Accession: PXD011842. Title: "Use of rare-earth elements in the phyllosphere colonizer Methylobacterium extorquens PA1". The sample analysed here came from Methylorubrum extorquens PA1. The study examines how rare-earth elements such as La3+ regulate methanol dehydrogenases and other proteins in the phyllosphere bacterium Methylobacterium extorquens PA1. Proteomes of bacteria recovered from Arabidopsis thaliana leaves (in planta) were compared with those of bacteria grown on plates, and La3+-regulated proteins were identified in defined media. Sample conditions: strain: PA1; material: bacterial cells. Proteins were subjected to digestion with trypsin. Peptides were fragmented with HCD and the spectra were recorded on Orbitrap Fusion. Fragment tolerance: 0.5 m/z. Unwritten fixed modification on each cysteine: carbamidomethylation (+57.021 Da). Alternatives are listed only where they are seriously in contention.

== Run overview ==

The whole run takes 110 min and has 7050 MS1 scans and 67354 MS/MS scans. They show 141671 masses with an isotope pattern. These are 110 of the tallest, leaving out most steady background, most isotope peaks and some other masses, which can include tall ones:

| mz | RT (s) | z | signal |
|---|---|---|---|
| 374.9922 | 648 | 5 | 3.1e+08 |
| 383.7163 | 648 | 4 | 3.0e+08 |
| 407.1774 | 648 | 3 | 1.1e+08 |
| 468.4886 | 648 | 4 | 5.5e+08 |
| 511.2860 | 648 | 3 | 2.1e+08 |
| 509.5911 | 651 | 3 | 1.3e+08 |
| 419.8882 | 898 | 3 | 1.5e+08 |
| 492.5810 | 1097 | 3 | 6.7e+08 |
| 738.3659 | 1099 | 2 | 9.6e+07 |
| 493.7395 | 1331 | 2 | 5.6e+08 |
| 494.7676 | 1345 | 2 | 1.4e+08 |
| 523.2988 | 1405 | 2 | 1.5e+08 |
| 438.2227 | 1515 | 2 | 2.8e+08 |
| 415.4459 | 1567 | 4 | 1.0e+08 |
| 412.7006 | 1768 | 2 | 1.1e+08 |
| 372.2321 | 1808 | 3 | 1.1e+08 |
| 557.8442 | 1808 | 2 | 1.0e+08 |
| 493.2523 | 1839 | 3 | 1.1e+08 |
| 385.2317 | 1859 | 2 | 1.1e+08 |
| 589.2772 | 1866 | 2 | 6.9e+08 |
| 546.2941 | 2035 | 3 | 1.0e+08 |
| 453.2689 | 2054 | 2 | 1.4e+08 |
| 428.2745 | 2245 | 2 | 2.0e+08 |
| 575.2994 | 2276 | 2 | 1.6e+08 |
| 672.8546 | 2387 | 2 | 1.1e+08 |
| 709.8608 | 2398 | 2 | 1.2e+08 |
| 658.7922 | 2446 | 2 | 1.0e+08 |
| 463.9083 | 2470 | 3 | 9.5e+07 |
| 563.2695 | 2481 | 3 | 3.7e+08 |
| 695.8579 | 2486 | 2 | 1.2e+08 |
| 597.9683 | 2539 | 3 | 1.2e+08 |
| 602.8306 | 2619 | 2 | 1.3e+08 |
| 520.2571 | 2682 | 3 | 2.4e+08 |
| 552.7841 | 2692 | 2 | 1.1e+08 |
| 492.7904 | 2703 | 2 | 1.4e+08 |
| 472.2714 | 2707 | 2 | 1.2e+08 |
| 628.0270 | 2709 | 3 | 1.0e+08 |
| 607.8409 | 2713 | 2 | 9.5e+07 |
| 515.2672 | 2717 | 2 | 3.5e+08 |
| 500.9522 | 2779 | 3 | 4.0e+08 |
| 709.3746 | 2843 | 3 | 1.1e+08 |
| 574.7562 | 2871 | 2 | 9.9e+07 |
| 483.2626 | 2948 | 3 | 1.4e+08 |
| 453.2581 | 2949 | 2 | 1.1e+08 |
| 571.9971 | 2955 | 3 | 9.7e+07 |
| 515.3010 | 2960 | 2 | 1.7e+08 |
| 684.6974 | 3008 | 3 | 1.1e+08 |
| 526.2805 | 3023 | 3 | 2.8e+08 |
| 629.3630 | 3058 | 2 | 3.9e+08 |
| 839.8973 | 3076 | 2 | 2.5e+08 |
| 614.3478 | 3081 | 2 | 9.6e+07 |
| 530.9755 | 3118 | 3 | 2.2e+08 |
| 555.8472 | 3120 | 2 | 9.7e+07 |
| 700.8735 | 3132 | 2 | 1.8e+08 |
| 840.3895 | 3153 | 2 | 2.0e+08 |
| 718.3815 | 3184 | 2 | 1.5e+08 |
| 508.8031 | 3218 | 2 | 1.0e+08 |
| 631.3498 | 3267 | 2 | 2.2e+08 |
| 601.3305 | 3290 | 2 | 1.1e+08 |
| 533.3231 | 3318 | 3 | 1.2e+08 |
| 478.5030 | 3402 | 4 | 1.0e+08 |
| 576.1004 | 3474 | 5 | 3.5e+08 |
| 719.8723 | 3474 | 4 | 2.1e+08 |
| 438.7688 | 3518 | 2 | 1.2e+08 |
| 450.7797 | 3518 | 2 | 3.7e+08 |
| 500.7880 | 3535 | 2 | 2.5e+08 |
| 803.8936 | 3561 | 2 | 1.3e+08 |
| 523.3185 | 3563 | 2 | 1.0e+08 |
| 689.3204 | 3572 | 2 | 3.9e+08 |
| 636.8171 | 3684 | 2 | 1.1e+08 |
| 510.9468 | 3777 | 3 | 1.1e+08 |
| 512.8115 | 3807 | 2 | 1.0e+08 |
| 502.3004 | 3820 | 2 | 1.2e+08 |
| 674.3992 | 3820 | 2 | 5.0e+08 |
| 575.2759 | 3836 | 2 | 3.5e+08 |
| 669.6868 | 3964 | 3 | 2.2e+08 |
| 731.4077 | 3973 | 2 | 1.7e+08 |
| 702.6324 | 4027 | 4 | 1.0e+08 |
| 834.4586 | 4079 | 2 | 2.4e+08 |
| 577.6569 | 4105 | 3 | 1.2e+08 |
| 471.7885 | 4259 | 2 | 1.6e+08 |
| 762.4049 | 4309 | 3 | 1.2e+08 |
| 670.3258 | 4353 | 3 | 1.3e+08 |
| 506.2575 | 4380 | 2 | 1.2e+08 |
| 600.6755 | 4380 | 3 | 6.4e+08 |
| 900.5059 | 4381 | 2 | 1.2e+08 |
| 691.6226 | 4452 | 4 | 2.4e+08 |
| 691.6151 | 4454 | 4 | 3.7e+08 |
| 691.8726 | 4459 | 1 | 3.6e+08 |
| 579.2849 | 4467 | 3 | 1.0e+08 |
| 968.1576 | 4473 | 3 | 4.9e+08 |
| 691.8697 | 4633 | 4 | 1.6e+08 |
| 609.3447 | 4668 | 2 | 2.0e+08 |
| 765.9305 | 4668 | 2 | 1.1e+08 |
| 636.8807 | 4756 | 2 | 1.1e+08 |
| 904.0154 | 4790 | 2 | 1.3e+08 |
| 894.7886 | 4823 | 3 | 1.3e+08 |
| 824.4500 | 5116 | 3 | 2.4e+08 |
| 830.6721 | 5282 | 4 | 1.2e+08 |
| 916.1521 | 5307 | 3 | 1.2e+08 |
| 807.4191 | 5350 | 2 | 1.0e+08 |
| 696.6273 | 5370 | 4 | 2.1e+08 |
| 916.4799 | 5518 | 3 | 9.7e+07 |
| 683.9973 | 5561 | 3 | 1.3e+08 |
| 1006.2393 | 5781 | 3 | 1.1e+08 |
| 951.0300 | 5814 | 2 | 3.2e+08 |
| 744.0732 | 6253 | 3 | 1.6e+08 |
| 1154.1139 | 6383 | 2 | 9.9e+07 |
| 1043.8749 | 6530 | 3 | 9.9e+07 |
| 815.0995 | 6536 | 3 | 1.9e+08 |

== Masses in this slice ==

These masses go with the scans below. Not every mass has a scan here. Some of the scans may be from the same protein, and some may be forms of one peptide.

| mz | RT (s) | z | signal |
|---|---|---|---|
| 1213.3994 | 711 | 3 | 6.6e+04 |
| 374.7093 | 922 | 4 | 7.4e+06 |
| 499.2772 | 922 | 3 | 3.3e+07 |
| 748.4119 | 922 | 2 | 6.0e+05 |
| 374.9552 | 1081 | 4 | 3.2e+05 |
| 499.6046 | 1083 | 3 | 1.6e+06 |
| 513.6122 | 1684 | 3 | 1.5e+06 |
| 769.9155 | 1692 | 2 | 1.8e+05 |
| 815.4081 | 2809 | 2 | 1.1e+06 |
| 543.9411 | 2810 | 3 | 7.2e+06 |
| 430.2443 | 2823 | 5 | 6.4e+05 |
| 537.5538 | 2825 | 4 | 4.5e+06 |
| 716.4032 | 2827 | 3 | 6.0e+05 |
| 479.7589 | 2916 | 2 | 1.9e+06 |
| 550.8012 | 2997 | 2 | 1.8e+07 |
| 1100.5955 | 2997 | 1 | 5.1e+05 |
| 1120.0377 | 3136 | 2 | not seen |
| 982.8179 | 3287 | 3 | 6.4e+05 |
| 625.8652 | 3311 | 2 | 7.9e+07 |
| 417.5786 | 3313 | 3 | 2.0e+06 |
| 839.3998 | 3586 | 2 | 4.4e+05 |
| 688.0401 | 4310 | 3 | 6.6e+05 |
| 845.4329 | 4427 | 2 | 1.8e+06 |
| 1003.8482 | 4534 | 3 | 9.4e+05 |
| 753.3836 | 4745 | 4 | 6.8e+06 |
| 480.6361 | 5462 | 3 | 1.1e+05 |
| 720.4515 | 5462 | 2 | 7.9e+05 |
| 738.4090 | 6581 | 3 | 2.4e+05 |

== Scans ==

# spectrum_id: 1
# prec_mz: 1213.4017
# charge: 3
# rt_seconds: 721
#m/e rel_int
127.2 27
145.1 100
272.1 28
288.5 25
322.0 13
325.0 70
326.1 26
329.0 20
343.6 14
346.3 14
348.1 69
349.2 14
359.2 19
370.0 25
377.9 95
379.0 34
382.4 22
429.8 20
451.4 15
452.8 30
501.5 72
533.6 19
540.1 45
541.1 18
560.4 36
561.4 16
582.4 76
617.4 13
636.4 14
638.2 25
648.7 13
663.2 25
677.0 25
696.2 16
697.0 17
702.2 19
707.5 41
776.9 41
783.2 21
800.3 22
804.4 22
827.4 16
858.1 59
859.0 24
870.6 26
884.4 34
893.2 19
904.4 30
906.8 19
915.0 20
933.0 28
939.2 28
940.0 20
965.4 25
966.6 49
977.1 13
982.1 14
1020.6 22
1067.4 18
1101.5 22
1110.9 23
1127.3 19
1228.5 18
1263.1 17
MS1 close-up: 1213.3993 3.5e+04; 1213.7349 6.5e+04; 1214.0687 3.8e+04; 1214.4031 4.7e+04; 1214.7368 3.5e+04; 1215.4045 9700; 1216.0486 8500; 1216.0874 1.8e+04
Peptide call: not identified

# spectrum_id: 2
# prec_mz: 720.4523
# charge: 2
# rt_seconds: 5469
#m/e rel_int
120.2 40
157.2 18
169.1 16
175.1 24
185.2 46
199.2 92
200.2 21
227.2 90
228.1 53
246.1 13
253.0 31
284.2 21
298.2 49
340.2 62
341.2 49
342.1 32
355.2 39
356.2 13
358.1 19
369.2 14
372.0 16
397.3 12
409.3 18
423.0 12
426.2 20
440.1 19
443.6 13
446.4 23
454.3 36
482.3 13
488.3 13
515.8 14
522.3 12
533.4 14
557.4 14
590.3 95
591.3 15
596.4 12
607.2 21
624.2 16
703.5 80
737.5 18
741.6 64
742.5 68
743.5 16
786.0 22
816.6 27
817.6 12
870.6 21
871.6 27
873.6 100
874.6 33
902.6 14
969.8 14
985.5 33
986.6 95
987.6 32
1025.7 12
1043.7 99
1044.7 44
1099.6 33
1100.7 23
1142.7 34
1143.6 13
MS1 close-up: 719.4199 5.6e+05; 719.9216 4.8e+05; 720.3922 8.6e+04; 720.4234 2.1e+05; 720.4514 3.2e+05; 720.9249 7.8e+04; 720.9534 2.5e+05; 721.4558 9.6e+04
Peptide call: LAIVGLGLIGSSIAR - 0.99
Ions assigned: 157.2: a2 or y1-H2O, 175.1: y1, 185.2: b2, 246.1: y2, 298.2: b3, 397.3: b4, 446.4: y4, 454.3: b5, 522.3: y11 2+, 533.4: y5, 590.3: y6, 591.3: y6 13C, 596.4: a7, 703.5: y7, 737.5: b8, 816.6: y8, 817.6: y8 13C, 873.6: y9, 874.6: y9 13C, 986.6: y10, 987.6: y10 13C, 1043.7: y11, 1044.7: y11 13C, 1142.7: y12, 1143.6: y12 13C

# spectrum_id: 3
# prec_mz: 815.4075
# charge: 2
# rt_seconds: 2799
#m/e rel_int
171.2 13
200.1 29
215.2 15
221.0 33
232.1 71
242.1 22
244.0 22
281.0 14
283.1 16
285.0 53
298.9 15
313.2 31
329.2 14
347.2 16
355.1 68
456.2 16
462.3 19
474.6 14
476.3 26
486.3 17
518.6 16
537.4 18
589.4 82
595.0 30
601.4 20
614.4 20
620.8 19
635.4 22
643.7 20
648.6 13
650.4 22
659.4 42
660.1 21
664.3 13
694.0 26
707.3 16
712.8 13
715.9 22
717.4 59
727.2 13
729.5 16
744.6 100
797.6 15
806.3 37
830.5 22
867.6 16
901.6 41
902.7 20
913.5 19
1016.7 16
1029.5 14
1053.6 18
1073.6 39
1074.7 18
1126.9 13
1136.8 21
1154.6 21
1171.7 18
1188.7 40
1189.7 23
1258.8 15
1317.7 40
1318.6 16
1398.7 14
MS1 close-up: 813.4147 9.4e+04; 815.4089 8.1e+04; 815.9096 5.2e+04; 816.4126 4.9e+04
Peptide call: AAGLEDGDALKLEDGR - 0.99
Ions assigned: 200.1: b3, 215.2: y2-NH3, 232.1: y2, 313.2: b4, 347.2: y3, 476.3: y4, 537.4: y10 2+, 589.4: y5, 595.0: y11 2+, 614.4: b7, 659.4: y12 2+, 715.9: y13 2+, 717.4: y6, 729.5: b8, 744.6: y14 2+, 806.3: parent-H2O 2+, 830.5: y7, 901.6: y8, 902.7: y8 13C, 913.5: b10, 1016.7: y9, 1073.6: y10, 1074.7: y10 13C, 1154.6: b12, 1188.7: y11, 1189.7: y11 13C, 1317.7: y12, 1318.6: y12 13C, 1398.7: b14

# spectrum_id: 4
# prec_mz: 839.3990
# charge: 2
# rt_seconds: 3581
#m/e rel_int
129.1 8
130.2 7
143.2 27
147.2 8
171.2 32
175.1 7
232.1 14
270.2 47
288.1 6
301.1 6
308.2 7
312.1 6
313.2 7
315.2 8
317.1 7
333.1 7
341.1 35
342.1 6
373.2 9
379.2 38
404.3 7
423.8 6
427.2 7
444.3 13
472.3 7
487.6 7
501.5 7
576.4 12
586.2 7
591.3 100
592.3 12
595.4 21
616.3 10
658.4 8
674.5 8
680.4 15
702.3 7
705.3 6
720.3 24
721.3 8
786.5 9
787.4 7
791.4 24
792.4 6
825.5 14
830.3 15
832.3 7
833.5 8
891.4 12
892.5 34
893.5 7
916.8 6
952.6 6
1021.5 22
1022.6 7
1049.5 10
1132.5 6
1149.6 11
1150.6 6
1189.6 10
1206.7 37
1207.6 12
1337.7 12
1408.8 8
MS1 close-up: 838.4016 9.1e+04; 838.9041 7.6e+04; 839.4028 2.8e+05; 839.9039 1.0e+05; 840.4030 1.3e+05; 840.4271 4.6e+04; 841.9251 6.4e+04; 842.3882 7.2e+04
Peptide call: GIVAMGQETAEPDFGR - 0.99
Ions assigned: 143.2: a2, 171.2: b2, 175.1: y1, 232.1: y2, 270.2: b3, 313.2: a4, 341.1: b4, 379.2: y3, 444.3: a5, 472.3: b5, 591.3: y5, 592.3: y5 13C, 702.3: y6-H2O, 720.3: y6, 721.3: y6 13C, 786.5: b8, 791.4: y7, 792.4: y7 13C, 830.3: parent-H2O 2+, 892.5: y8, 893.5: y8 13C, 1021.5: y9, 1022.6: y9 13C, 1132.5: y10-NH3, 1149.6: y10, 1150.6: y10 13C, 1189.6: y11-NH3, 1206.7: y11, 1207.6: y11 13C, 1337.7: y12, 1408.8: y13

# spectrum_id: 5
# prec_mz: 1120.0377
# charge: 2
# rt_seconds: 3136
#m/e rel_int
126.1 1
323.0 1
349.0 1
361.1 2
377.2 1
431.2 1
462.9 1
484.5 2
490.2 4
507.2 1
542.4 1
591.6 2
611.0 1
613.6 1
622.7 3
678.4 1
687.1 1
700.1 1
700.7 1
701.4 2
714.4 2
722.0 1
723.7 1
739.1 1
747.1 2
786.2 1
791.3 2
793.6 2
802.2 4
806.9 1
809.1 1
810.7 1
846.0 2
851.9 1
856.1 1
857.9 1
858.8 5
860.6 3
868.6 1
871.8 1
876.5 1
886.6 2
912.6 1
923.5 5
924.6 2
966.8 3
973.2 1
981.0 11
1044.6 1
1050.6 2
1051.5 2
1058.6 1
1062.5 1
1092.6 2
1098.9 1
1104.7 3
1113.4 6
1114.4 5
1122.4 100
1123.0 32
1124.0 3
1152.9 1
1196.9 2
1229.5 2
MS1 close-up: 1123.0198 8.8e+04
Peptide call: unidentified

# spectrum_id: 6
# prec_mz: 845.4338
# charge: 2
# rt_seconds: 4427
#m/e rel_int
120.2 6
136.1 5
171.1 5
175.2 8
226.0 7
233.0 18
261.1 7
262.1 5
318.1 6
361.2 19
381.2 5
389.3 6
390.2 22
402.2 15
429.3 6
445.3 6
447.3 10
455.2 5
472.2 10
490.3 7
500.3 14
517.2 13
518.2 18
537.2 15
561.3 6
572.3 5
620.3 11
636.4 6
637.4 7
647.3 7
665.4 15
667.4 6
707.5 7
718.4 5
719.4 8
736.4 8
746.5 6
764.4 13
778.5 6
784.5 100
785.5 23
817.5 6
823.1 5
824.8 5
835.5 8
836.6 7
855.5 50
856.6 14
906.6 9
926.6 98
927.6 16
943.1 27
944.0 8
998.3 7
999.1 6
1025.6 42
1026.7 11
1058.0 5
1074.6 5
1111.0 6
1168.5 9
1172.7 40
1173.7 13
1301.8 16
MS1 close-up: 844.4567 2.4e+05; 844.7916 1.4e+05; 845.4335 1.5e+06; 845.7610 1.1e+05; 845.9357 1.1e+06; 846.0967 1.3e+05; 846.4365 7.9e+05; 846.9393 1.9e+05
Peptide call: AGPYEFVAAPAVDLNR - 0.99
Ions assigned: 120.2: imm. F, 136.1: imm. Y, 175.2: y1, 226.0: b3, 361.2: a4, 389.3: b4, 402.2: y3, 490.3: a5, 500.3: b5-H2O or y4-NH3, 517.2: y4, 518.2: b5, 637.4: a6, 647.3: b6-H2O, 665.4: b6, 736.4: a7, 746.5: b7-H2O, 764.4: b7, 784.5: y7, 785.5: y7 13C, 817.5: b8-H2O, 835.5: b8, 855.5: y8, 856.6: y8 13C, 906.6: b9, 926.6: y9, 927.6: y9 13C, 1025.6: y10, 1026.7: y10 13C, 1074.6: b11, 1172.7: y11, 1173.7: b12, 1301.8: y12

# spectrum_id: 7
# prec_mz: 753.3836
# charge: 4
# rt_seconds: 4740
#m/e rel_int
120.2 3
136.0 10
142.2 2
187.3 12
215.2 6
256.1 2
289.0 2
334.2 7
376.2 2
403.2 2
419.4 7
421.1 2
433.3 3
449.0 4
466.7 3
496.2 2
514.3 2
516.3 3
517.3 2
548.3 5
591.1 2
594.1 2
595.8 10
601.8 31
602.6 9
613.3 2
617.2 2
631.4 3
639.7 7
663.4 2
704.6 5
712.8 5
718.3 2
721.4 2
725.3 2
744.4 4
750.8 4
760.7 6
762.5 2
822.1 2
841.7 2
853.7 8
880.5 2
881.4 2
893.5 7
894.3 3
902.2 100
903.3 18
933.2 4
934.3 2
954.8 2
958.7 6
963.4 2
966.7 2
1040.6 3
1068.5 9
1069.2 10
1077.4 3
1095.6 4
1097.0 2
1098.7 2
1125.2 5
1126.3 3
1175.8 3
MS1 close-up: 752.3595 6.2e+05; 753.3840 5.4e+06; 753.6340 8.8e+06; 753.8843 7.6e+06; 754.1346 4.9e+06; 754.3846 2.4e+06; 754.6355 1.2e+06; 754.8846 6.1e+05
Peptide call: LTN(deam)GFEVIGYIPGEGHNLQEHSVVMIR - 0.98
Ions assigned: 120.2: imm. F, 136.0: imm. Y, 187.3: a2, 215.2: b2, 419.4: y3, 516.3: b5-H2O, 601.8: y16 3+, 663.4: b6, 704.6: y6, 744.4: b7-H2O, 760.7: y13 2+, 762.5: b7, 853.7: y15 2+, 902.2: y16 2+, 958.7: y17 2+, 1068.5: y19 2+, 1095.6: b10, 1098.7: y9, 1125.2: y20 2+

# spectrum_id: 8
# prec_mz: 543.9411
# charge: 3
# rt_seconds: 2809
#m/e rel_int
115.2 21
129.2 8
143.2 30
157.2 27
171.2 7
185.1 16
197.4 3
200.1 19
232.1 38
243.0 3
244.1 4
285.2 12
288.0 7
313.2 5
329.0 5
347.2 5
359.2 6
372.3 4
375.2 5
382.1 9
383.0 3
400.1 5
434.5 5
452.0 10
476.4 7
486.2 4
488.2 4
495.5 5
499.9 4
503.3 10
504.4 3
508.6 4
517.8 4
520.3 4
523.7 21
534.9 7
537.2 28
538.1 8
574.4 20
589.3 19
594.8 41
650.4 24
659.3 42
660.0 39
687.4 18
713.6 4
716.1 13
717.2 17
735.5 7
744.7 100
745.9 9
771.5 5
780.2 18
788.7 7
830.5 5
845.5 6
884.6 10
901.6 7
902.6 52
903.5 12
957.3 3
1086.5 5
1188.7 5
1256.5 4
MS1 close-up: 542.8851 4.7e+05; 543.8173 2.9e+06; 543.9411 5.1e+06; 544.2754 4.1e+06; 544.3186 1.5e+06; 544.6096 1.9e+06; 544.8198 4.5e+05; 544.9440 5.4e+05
Same neutral mass as scan 3, in a different charge state and at about the same time. Recurring here: that scan's y7, y8, y10 2+, y11, y11 2+, y12 2+, y13 2+ and y14 2+.
Peptide call: AAGLEDGDALKLEDGR - 0.99
Ions assigned: 115.2: a2, 143.2: b2, 157.2: y1-H2O or b4 2+, 200.1: b3, 232.1: y2, 285.2: a4, 313.2: b4, 347.2: y3, 359.2: y6 2+, 499.9: y9-H2O 2+, 537.2: y10 2+, 589.3: y5, 594.8: y11 2+, 650.4: y12-H2O 2+, 659.3: y12 2+, 716.1: y13 2+, 717.2: y6, 735.5: y14-H2O 2+, 744.7: y14 2+, 780.2: y15 2+, 830.5: y7, 901.6: y8, 1188.7: y11

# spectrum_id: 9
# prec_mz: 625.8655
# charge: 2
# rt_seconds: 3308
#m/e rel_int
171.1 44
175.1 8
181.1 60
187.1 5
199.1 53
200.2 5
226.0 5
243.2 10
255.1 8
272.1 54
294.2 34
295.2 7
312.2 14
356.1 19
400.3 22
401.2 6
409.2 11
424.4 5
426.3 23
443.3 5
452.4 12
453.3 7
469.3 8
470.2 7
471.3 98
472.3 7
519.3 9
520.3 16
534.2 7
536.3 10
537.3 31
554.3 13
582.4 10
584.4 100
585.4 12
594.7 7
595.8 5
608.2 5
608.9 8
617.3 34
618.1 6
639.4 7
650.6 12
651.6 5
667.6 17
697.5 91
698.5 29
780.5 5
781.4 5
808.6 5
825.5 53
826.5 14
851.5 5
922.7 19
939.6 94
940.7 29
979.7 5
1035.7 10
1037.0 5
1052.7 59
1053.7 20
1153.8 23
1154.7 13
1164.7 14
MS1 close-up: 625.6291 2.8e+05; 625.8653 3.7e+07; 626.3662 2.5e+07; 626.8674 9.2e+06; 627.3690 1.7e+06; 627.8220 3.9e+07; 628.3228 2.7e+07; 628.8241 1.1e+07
Peptide call: PTINQLIAQPR - 0.99
Ions assigned: 171.1: a2, 175.1: y1, 181.1: b2-H2O, 199.1: b2, 255.1: y2-NH3, 272.1: y2, 294.2: b3-H2O, 312.2: b3, 400.3: y3, 401.2: y3 13C, 409.2: b4-NH3, 426.3: b4, 471.3: y4, 472.3: y4 13C, 536.3: b5-H2O, 537.3: b5-NH3, 554.3: b5, 584.4: y5, 585.4: y5 13C, 617.3: parent-H2O 2+, 639.4: a6, 667.6: b6, 697.5: y6, 698.5: y6 13C, 780.5: b7, 808.6: y7-NH3, 825.5: y7, 826.5: y7 13C, 851.5: b8, 939.6: y8, 940.7: y8 13C, 979.7: b9, 1035.7: y9-NH3, 1052.7: y9, 1053.7: y9 13C, 1153.8: y10, 1154.7: y10 13C

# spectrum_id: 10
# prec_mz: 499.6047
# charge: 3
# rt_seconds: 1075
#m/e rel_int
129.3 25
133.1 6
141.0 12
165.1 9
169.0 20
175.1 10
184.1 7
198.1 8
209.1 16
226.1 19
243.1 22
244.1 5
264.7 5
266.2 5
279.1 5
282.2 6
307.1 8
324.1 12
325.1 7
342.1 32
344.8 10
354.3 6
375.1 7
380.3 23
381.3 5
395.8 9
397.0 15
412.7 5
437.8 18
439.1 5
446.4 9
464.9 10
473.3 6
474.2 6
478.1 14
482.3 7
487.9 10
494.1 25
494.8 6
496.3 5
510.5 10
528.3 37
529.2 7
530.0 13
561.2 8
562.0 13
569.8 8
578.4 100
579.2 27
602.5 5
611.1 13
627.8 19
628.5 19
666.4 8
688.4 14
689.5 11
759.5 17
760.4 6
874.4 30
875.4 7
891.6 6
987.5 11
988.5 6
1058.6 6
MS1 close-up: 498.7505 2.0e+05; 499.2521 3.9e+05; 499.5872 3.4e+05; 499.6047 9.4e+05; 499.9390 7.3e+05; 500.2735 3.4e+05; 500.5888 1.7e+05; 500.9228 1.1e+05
Peptide call: NKVPALN(deam)ACPQKR - 0.99
Ions assigned: 175.1: y1, 226.1: b2-NH3, 243.1: b2, 264.7: y4 2+, 342.1: b3, 344.8: y5 2+, 380.3: y6 2+, 437.8: y7 2+, 439.1: b4, 528.3: y4, 529.2: y4 13C, 530.0: y9 2+, 578.4: y10 2+, 627.8: y11 2+, 688.4: y5, 759.5: y6, 760.4: y6 13C, 874.4: y7, 875.4: y7 13C, 987.5: y8, 988.5: y8 13C, 1058.6: y9

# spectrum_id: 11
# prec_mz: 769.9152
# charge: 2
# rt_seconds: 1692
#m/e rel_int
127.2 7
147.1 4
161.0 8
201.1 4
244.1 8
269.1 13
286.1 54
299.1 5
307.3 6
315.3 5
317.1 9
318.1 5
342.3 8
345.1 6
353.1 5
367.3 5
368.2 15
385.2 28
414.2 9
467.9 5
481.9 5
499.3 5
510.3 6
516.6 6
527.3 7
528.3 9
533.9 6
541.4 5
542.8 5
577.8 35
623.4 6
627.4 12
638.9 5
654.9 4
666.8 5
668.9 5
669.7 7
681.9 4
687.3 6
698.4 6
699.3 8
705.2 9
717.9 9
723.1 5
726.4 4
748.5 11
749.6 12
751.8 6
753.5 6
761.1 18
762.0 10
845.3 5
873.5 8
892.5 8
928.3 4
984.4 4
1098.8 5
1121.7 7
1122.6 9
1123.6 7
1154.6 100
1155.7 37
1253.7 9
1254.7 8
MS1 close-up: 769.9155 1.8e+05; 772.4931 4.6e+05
Peptide call: (carb)-NKVPALNACPQKR - 0.30
Ions assigned: 269.1: b2-NH3, 286.1: b2, 367.3: b3-H2O, 368.2: b3-NH3, 385.2: b3, 414.2: y3-NH3, 510.3: y4-H2O, 528.3: y4, 577.8: y10 2+, 627.4: y11 2+, 761.1: parent-H2O 2+, 873.5: y7, 1154.6: y10, 1155.7: y10 13C, 1253.7: y11, 1254.7: y11 13C

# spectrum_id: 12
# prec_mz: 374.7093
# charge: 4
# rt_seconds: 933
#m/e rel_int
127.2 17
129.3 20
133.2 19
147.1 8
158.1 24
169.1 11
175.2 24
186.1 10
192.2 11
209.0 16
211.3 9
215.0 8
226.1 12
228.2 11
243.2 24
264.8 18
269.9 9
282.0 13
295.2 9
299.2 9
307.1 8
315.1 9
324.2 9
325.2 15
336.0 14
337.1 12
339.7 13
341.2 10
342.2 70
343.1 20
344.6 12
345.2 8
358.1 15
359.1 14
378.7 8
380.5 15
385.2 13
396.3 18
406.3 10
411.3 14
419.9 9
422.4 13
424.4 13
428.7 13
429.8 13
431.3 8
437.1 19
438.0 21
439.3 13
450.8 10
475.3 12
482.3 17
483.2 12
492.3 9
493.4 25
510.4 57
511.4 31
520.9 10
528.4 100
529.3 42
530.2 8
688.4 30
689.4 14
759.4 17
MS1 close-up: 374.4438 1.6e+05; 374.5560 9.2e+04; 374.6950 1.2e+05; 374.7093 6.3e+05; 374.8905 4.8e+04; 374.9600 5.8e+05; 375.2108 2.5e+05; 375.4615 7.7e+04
Compared with scan 10, this peptide measures about 0.98 Da lighter. The peaks in common include that scan's b2, b3, y1, y4, y5, y6 and y6 2+.
Peptide call: NKVPALNACPQKR - 0.99
Ions assigned: 175.2: y1, 226.1: b2-NH3, 243.2: b2, 325.2: b3-NH3, 342.2: b3, 380.5: y6 2+, 411.3: a4, 431.3: y3, 492.3: b5-H2O, 510.4: b5 or y4-H2O, 528.4: y4, 688.4: y5, 689.4: y5 13C, 759.4: y6

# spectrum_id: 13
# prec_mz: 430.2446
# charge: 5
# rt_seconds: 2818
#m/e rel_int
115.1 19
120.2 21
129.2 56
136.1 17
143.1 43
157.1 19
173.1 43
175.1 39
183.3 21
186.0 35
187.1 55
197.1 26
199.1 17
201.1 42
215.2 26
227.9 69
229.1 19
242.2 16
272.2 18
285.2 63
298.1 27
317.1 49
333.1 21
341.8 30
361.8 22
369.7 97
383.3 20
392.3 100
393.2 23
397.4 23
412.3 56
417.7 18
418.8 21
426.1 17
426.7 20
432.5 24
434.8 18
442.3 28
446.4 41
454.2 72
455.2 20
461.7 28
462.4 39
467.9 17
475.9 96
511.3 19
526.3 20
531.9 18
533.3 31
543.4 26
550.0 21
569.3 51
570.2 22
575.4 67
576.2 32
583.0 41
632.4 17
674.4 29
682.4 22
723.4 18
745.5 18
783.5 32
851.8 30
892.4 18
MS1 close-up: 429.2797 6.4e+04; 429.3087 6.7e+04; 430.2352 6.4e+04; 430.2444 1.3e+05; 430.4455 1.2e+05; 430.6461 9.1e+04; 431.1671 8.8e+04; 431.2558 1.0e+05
Peptide call: KAAVRPDLVVDTVTLDHAAR - 0.99
Ions assigned: 136.1: b3 2+, 157.1: y1-H2O, 175.1: y1, 186.0: b4 2+, 285.2: y5 2+, 317.1: y3, 341.8: y6 2+, 369.7: b7 2+, 392.3: y7 2+, 454.2: y4, 455.2: y4 13C, 475.9: b9 2+, 526.3: b5, 550.0: y10 2+, 569.3: y5, 570.2: y5 13C, 583.0: b11 2+, 682.4: y6, 783.5: y7

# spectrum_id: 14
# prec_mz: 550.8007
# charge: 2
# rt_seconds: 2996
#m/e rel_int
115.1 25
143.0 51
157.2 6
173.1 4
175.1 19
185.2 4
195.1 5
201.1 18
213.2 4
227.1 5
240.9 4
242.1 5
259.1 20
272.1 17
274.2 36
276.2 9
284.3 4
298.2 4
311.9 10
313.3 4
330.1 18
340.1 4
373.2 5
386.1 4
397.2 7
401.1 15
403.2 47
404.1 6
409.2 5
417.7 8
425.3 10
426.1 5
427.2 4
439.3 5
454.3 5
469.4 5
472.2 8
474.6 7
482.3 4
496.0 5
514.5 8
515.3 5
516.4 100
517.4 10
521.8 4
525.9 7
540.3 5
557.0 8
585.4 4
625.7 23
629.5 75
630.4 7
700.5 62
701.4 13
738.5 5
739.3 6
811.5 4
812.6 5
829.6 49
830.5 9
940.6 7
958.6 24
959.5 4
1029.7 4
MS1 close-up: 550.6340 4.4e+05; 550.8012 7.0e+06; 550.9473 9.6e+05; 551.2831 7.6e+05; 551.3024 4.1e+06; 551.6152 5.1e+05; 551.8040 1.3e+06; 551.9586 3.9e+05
Peptide call: AAEEALLEVR - 0.99
Ions assigned: 115.1: a2, 143.0: b2, 157.2: y1-H2O, 175.1: y1, 272.1: b3, 274.2: y2, 373.2: a4, 386.1: y3-NH3, 401.1: b4, 403.2: y3, 404.1: y3 13C, 454.3: b5-H2O, 472.2: b5, 516.4: y4, 517.4: y4 13C, 585.4: b6, 629.5: y5, 630.4: y5 13C, 700.5: y6, 701.4: y6 13C, 811.5: y7-H2O, 829.6: y7, 830.5: y7 13C, 940.6: y8-H2O, 958.6: y8, 959.5: y8 13C, 1029.7: y9

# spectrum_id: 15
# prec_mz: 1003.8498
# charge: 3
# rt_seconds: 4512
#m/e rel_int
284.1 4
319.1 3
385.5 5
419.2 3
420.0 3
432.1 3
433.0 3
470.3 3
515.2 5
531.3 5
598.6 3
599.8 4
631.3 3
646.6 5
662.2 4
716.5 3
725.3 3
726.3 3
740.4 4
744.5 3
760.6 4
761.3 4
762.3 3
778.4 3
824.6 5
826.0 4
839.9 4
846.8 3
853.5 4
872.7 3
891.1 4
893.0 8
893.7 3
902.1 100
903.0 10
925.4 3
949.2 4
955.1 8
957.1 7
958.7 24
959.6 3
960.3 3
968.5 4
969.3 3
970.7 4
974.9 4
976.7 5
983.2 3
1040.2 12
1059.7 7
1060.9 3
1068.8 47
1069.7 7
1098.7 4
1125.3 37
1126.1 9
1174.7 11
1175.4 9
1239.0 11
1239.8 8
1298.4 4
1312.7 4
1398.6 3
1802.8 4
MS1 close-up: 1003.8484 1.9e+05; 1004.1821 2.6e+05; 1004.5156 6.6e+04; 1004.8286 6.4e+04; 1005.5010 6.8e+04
Compared with scan 7, the neutral mass is about 0.98 Da lighter. Recurring here: scan 7's y3, y9, y13 2+, y15 2+, y16 2+, y17 2+, y19 2+ and y20 2+.
Peptide call: LTNGFEVIGYIPGEGHNLQEHSVVMIR - 0.99
Ions assigned: 419.2: y3, 515.2: b5-H2O, 662.2: b6, 760.6: y13 2+, 761.3: b7, 853.5: y15 2+, 893.0: y16-H2O 2+, 902.1: y16 2+, 958.7: y17 2+, 970.7: y8, 1040.2: y18 2+, 1068.8: y19 2+, 1098.7: y9, 1125.3: y20 2+, 1174.7: y21 2+, 1239.0: y22 2+, 1312.7: y23 2+, 1802.8: y16

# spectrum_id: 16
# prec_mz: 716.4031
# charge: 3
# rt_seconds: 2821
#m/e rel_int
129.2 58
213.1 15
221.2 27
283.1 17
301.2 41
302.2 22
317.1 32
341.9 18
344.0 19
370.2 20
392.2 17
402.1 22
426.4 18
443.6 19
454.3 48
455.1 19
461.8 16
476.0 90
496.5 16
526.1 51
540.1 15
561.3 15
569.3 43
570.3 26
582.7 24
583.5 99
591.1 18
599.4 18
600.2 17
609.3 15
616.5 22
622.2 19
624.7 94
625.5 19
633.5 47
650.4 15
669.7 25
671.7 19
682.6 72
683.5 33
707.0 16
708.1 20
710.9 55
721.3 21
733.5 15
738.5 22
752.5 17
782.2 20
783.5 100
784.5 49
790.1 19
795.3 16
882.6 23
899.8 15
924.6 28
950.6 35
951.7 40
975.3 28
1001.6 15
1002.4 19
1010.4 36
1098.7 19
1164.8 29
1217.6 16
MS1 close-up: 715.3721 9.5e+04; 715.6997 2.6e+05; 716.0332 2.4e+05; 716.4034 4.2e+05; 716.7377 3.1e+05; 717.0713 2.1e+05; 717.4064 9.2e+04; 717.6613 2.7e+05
Same neutral mass as scan 13, at another charge and at about the same time. The peaks in common include scan 13's b9 2+, y3, y4, y5, y6, y6 2+ and y7.
Peptide call: KAAVRPDLVVDTVTLDHAAR - 0.99
Ions assigned: 317.1: y3, 341.9: y6 2+, 370.2: b4 or b7 2+, 426.4: b8 2+, 454.3: y4, 476.0: b9 2+, 569.3: y5, 599.4: y11 2+, 624.7: b12-H2O 2+, 633.5: b12 2+, 650.4: y18 3+, 682.6: y6, 683.5: y6 13C, 733.5: b14 2+, 738.5: b7, 783.5: y7, 784.5: y7 13C, 790.1: b15 2+, 882.6: y8, 950.6: b9, 951.7: b18 2+, 1010.4: y19 2+, 1098.7: y10, 1164.8: b11

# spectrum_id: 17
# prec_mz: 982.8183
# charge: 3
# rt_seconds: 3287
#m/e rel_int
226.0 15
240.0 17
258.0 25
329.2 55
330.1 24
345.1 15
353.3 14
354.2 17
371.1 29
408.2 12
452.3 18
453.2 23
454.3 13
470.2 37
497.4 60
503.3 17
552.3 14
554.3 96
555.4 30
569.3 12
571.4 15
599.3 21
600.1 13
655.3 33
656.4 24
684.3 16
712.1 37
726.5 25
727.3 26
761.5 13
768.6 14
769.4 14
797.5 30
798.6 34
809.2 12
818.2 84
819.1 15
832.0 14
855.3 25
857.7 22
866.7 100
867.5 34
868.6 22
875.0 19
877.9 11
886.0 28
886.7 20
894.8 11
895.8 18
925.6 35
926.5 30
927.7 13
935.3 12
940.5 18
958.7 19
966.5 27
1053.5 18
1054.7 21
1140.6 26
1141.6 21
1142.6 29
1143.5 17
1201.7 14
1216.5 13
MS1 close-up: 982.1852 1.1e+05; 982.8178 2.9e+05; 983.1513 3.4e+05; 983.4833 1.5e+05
Peptide call: QELVVCTEQAGPPPAGTASGAGAAATGPAPGR - 0.99
Ions assigned: 240.0: b2-H2O, 258.0: b2, 329.2: y3, 353.3: b3-H2O, 354.2: b3-NH3, 371.1: b3, 452.3: b4-H2O, 453.2: b4-NH3, 470.2: b4, 497.4: y5, 552.3: b5-NH3, 554.3: y6, 555.4: y6 13C, 569.3: b5, 655.3: y7, 726.5: y8, 797.5: y9, 809.2: b16-H2O 2+ or y20-H2O 2+, 818.2: y20 2+ or b16 2+, 866.7: y21 2+, 925.6: y11, 1053.5: y13, 1140.6: y14, 1141.6: y14 13C

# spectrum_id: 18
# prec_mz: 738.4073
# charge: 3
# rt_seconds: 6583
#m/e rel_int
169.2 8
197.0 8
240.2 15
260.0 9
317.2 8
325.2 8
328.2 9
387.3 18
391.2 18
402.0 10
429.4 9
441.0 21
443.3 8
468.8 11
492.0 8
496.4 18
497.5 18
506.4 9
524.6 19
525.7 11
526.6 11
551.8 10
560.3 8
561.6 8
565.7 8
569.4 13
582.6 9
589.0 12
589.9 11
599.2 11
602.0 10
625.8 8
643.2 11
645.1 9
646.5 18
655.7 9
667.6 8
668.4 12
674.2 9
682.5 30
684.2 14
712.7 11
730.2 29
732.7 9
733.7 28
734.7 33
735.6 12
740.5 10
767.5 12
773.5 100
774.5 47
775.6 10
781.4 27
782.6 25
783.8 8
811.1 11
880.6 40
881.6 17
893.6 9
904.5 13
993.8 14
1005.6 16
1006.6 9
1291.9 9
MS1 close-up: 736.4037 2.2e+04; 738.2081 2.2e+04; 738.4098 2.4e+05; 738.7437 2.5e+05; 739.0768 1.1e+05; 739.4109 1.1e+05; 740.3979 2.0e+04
Peptide call: IPVLMQVVLGSATMPVADLMK - 0.99
Ions assigned: 387.3: y7 2+, 506.4: y4, 560.3: y5-NH3 or b11-H2O 2+, 569.4: b11 2+, 582.6: y11 2+, 602.0: y12-H2O 2+, 646.5: b13-H2O 2+, 655.7: b13 2+, 667.6: y13 2+, 682.5: b6, 732.7: parent-H2O 3+, 773.5: y7, 774.5: y7 13C, 781.4: b7, 880.6: b8, 881.6: b8 13C, 904.5: y8, 993.8: b9, 1005.6: y9, 1006.6: y9 13C

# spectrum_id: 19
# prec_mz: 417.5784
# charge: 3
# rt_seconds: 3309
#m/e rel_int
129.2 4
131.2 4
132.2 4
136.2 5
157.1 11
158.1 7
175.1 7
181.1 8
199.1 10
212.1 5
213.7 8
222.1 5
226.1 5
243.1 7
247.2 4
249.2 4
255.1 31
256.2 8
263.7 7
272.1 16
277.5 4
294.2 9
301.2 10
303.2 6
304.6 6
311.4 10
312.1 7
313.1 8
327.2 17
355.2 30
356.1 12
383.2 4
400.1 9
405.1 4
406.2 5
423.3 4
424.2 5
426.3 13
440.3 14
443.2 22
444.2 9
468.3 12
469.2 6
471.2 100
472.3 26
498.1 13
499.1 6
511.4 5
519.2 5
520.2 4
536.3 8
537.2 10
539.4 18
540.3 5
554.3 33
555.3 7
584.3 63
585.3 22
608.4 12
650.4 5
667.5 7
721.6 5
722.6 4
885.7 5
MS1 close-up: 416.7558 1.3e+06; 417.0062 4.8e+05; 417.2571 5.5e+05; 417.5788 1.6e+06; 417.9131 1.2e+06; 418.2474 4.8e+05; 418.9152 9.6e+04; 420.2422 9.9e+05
Same neutral mass as scan 9, at another charge and at about the same time. The peaks in common include that scan's b3, b5, b6, y1, y2, y3, y4 and y5.
Peptide call: PTINQLIAQPR - 0.99
Ions assigned: 157.1: y1-H2O, 175.1: y1, 181.1: b2-H2O, 199.1: b2, 213.7: b4 2+, 255.1: y2-NH3, 272.1: y2, 294.2: b3-H2O, 312.1: b3, 383.2: y3-NH3, 400.1: y3, 426.3: b4 or b8 2+, 471.2: y4, 472.3: y4 13C, 536.3: b5-H2O, 537.2: b5-NH3, 554.3: b5, 555.3: b5 13C, 584.3: y5, 585.3: y5 13C, 667.5: b6

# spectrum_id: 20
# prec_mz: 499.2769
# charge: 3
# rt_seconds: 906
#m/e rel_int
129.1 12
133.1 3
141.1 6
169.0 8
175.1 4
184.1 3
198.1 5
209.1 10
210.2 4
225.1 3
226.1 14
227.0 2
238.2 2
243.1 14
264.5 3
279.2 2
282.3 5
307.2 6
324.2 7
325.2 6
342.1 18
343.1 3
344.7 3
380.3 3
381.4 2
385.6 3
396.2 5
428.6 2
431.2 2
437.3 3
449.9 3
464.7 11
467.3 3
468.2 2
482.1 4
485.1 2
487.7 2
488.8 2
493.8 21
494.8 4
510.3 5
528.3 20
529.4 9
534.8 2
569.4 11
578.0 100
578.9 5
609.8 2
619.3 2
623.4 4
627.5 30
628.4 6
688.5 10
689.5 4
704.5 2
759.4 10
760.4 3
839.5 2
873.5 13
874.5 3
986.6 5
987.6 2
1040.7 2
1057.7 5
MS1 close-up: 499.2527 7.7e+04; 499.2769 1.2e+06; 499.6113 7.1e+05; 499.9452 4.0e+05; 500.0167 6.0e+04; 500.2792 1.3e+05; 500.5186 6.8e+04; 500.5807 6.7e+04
The same neutral mass as scan 12, at another charge and at about the same time. The peaks in common include scan 12's b2, b3, y1, y3, y4, y5, y6 and y6 2+.
Peptide call: NKVPALNACPQKR - 0.99
Ions assigned: 175.1: y1, 225.1: b2-H2O, 226.1: b2-NH3, 243.1: b2, 342.1: b3, 380.3: y6 2+, 431.2: y3, 437.3: y7 2+, 528.3: y4, 578.0: y10 2+, 623.4: b6, 627.5: y11 2+, 688.5: y5, 689.5: y5 13C, 759.4: y6, 760.4: y6 13C, 873.5: y7, 874.5: y7 13C, 986.6: y8, 987.6: y8 13C, 1057.7: y9

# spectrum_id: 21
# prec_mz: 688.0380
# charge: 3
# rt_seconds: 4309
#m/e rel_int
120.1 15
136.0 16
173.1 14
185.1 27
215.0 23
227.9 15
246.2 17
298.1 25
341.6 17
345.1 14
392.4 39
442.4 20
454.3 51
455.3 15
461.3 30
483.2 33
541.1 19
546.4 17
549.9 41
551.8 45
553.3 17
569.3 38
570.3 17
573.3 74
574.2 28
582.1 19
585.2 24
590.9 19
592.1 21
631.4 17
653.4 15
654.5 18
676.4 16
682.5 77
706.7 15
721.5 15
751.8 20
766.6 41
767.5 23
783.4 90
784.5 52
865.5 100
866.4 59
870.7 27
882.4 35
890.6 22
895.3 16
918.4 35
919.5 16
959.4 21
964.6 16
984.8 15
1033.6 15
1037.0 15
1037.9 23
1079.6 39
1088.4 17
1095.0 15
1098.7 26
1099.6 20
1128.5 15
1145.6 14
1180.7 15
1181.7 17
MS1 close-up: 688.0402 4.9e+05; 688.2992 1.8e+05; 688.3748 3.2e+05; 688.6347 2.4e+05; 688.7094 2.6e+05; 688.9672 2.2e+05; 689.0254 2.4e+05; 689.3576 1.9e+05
Peptide call: no peptide assigned

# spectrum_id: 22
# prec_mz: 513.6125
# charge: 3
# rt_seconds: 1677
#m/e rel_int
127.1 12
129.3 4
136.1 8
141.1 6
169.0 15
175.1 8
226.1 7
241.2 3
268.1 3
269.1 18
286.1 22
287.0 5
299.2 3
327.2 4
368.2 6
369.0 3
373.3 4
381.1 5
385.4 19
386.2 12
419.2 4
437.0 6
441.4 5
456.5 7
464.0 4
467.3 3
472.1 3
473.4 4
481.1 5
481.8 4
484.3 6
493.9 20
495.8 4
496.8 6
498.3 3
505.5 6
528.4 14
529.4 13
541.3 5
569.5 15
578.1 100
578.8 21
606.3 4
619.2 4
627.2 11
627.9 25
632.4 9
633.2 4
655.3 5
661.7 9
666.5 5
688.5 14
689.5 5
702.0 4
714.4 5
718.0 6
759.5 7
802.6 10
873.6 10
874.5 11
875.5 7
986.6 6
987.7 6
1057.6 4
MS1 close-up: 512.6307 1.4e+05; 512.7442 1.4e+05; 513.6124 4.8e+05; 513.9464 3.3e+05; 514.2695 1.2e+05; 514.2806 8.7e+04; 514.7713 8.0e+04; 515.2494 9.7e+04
Compared with scan 20, this peptide measures about 43.01 Da heavier. The peaks in common include scan 20's y4, y5, y6, y7, y8, y9, y10 2+ and y11 2+. Shifted by that mass: that scan's b2 to 286.1, b3 to 385.4, b6 to 666.5.
Peptide call: (carb)-NKVPALNACPQKR - 0.80; alternatively NK(carb)VPALNACPQKR - 0.10
The site of the modification is ambiguous.
Ions assigned (top candidate): 175.1: y1, 269.1: b2-NH3, 286.1: b2, 385.4: b3, 493.9: y8 2+, 528.4: y4, 578.1: y10 2+, 627.2: y11 2+, 666.5: b6, 688.5: y5, 689.5: y5 13C, 759.5: y6, 873.6: y7, 986.6: y8, 1057.6: y9

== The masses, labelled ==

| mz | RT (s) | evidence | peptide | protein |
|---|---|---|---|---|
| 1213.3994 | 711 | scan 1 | unlabelled | - |
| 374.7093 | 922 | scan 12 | NKVPALNACPQKR | rpsL |
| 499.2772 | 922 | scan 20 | NKVPALNACPQKR | rpsL |
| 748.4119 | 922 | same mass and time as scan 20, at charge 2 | NKVPALNACPQKR | rpsL |
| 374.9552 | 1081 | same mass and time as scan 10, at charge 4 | NKVPALN(deam)ACPQKR | rpsL |
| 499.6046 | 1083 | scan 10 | NKVPALN(deam)ACPQKR | rpsL |
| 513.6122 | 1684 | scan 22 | (carb)-NKVPALNACPQKR (site uncertain) | rpsL |
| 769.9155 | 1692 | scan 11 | (carb)-NKVPALNACPQKR (only a guess) | rpsL, if the peptide is right |
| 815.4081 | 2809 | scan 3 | AAGLEDGDALKLEDGR | ureE |
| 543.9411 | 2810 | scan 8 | AAGLEDGDALKLEDGR | ureE |
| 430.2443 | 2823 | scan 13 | KAAVRPDLVVDTVTLDHAAR | ureE |
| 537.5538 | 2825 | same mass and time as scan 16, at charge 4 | KAAVRPDLVVDTVTLDHAAR | ureE |
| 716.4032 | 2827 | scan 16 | KAAVRPDLVVDTVTLDHAAR | ureE |
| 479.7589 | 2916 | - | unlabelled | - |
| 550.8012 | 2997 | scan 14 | AAEEALLEVR | ureE |
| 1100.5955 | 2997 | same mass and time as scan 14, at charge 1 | AAEEALLEVR | ureE |
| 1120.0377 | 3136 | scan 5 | unlabelled | - |
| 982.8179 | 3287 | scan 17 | QELVVCTEQAGPPPAGTASGAGAAATGPAPGR | Uncharacterized protein (A0AAX3WLJ1) |
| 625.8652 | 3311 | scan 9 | PTINQLIAQPR | rpsL |
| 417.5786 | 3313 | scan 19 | PTINQLIAQPR | rpsL |
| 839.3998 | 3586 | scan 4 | GIVAMGQETAEPDFGR | prephenate dehydrogenase (A0AAX3WJX9) |
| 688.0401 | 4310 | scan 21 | unlabelled | - |
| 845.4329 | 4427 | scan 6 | AGPYEFVAAPAVDLNR | Uncharacterized protein (A0AAX3WLJ1) |
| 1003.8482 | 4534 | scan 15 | LTNGFEVIGYIPGEGHNLQEHSVVMIR | rpsL |
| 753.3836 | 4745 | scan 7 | LTN(deam)GFEVIGYIPGEGHNLQEHSVVMIR | rpsL |
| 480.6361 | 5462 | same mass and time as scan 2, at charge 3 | LAIVGLGLIGSSIAR | prephenate dehydrogenase (A0AAX3WJX9) |
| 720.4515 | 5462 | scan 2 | LAIVGLGLIGSSIAR | prephenate dehydrogenase (A0AAX3WJX9) |
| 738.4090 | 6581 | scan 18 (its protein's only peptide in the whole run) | IPVLMQVVLGSATMPVADLMK | fliN (rests on one peptide) |

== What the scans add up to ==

- Scans 2 and 4: 2 peptides of prephenate dehydrogenase (KEC54_09150, A0AAX3WJX9, Methylorubrum extorquens). These scans cover residues 8-22 and 285-300 of its 312 residues.
- Scans 3, 8, 13, 14 and 16: 3 peptides of Urease accessory protein UreE (ureE, A0A1S1P7K5, Methylorubrum extorquens). These scans cover residues 10-29, 51-66 and 72-81 of its 208 residues.
- Scans 6 and 17: 2 peptides of Uncharacterized protein (KEC54_12945, A0AAX3WLJ1, Methylorubrum extorquens). These scans cover residues 35-50 and 125-156 of its 169 residues.
- Scans 7, 9, 10, 12, 15, 19, 20 and 22: 3 peptides of Small ribosomal subunit protein uS12 (rpsL, A9W4P6, Methylorubrum extorquens). These scans cover residues 2-12, 19-31 and 57-83 of its 123 residues. Scan 11 may belong here too.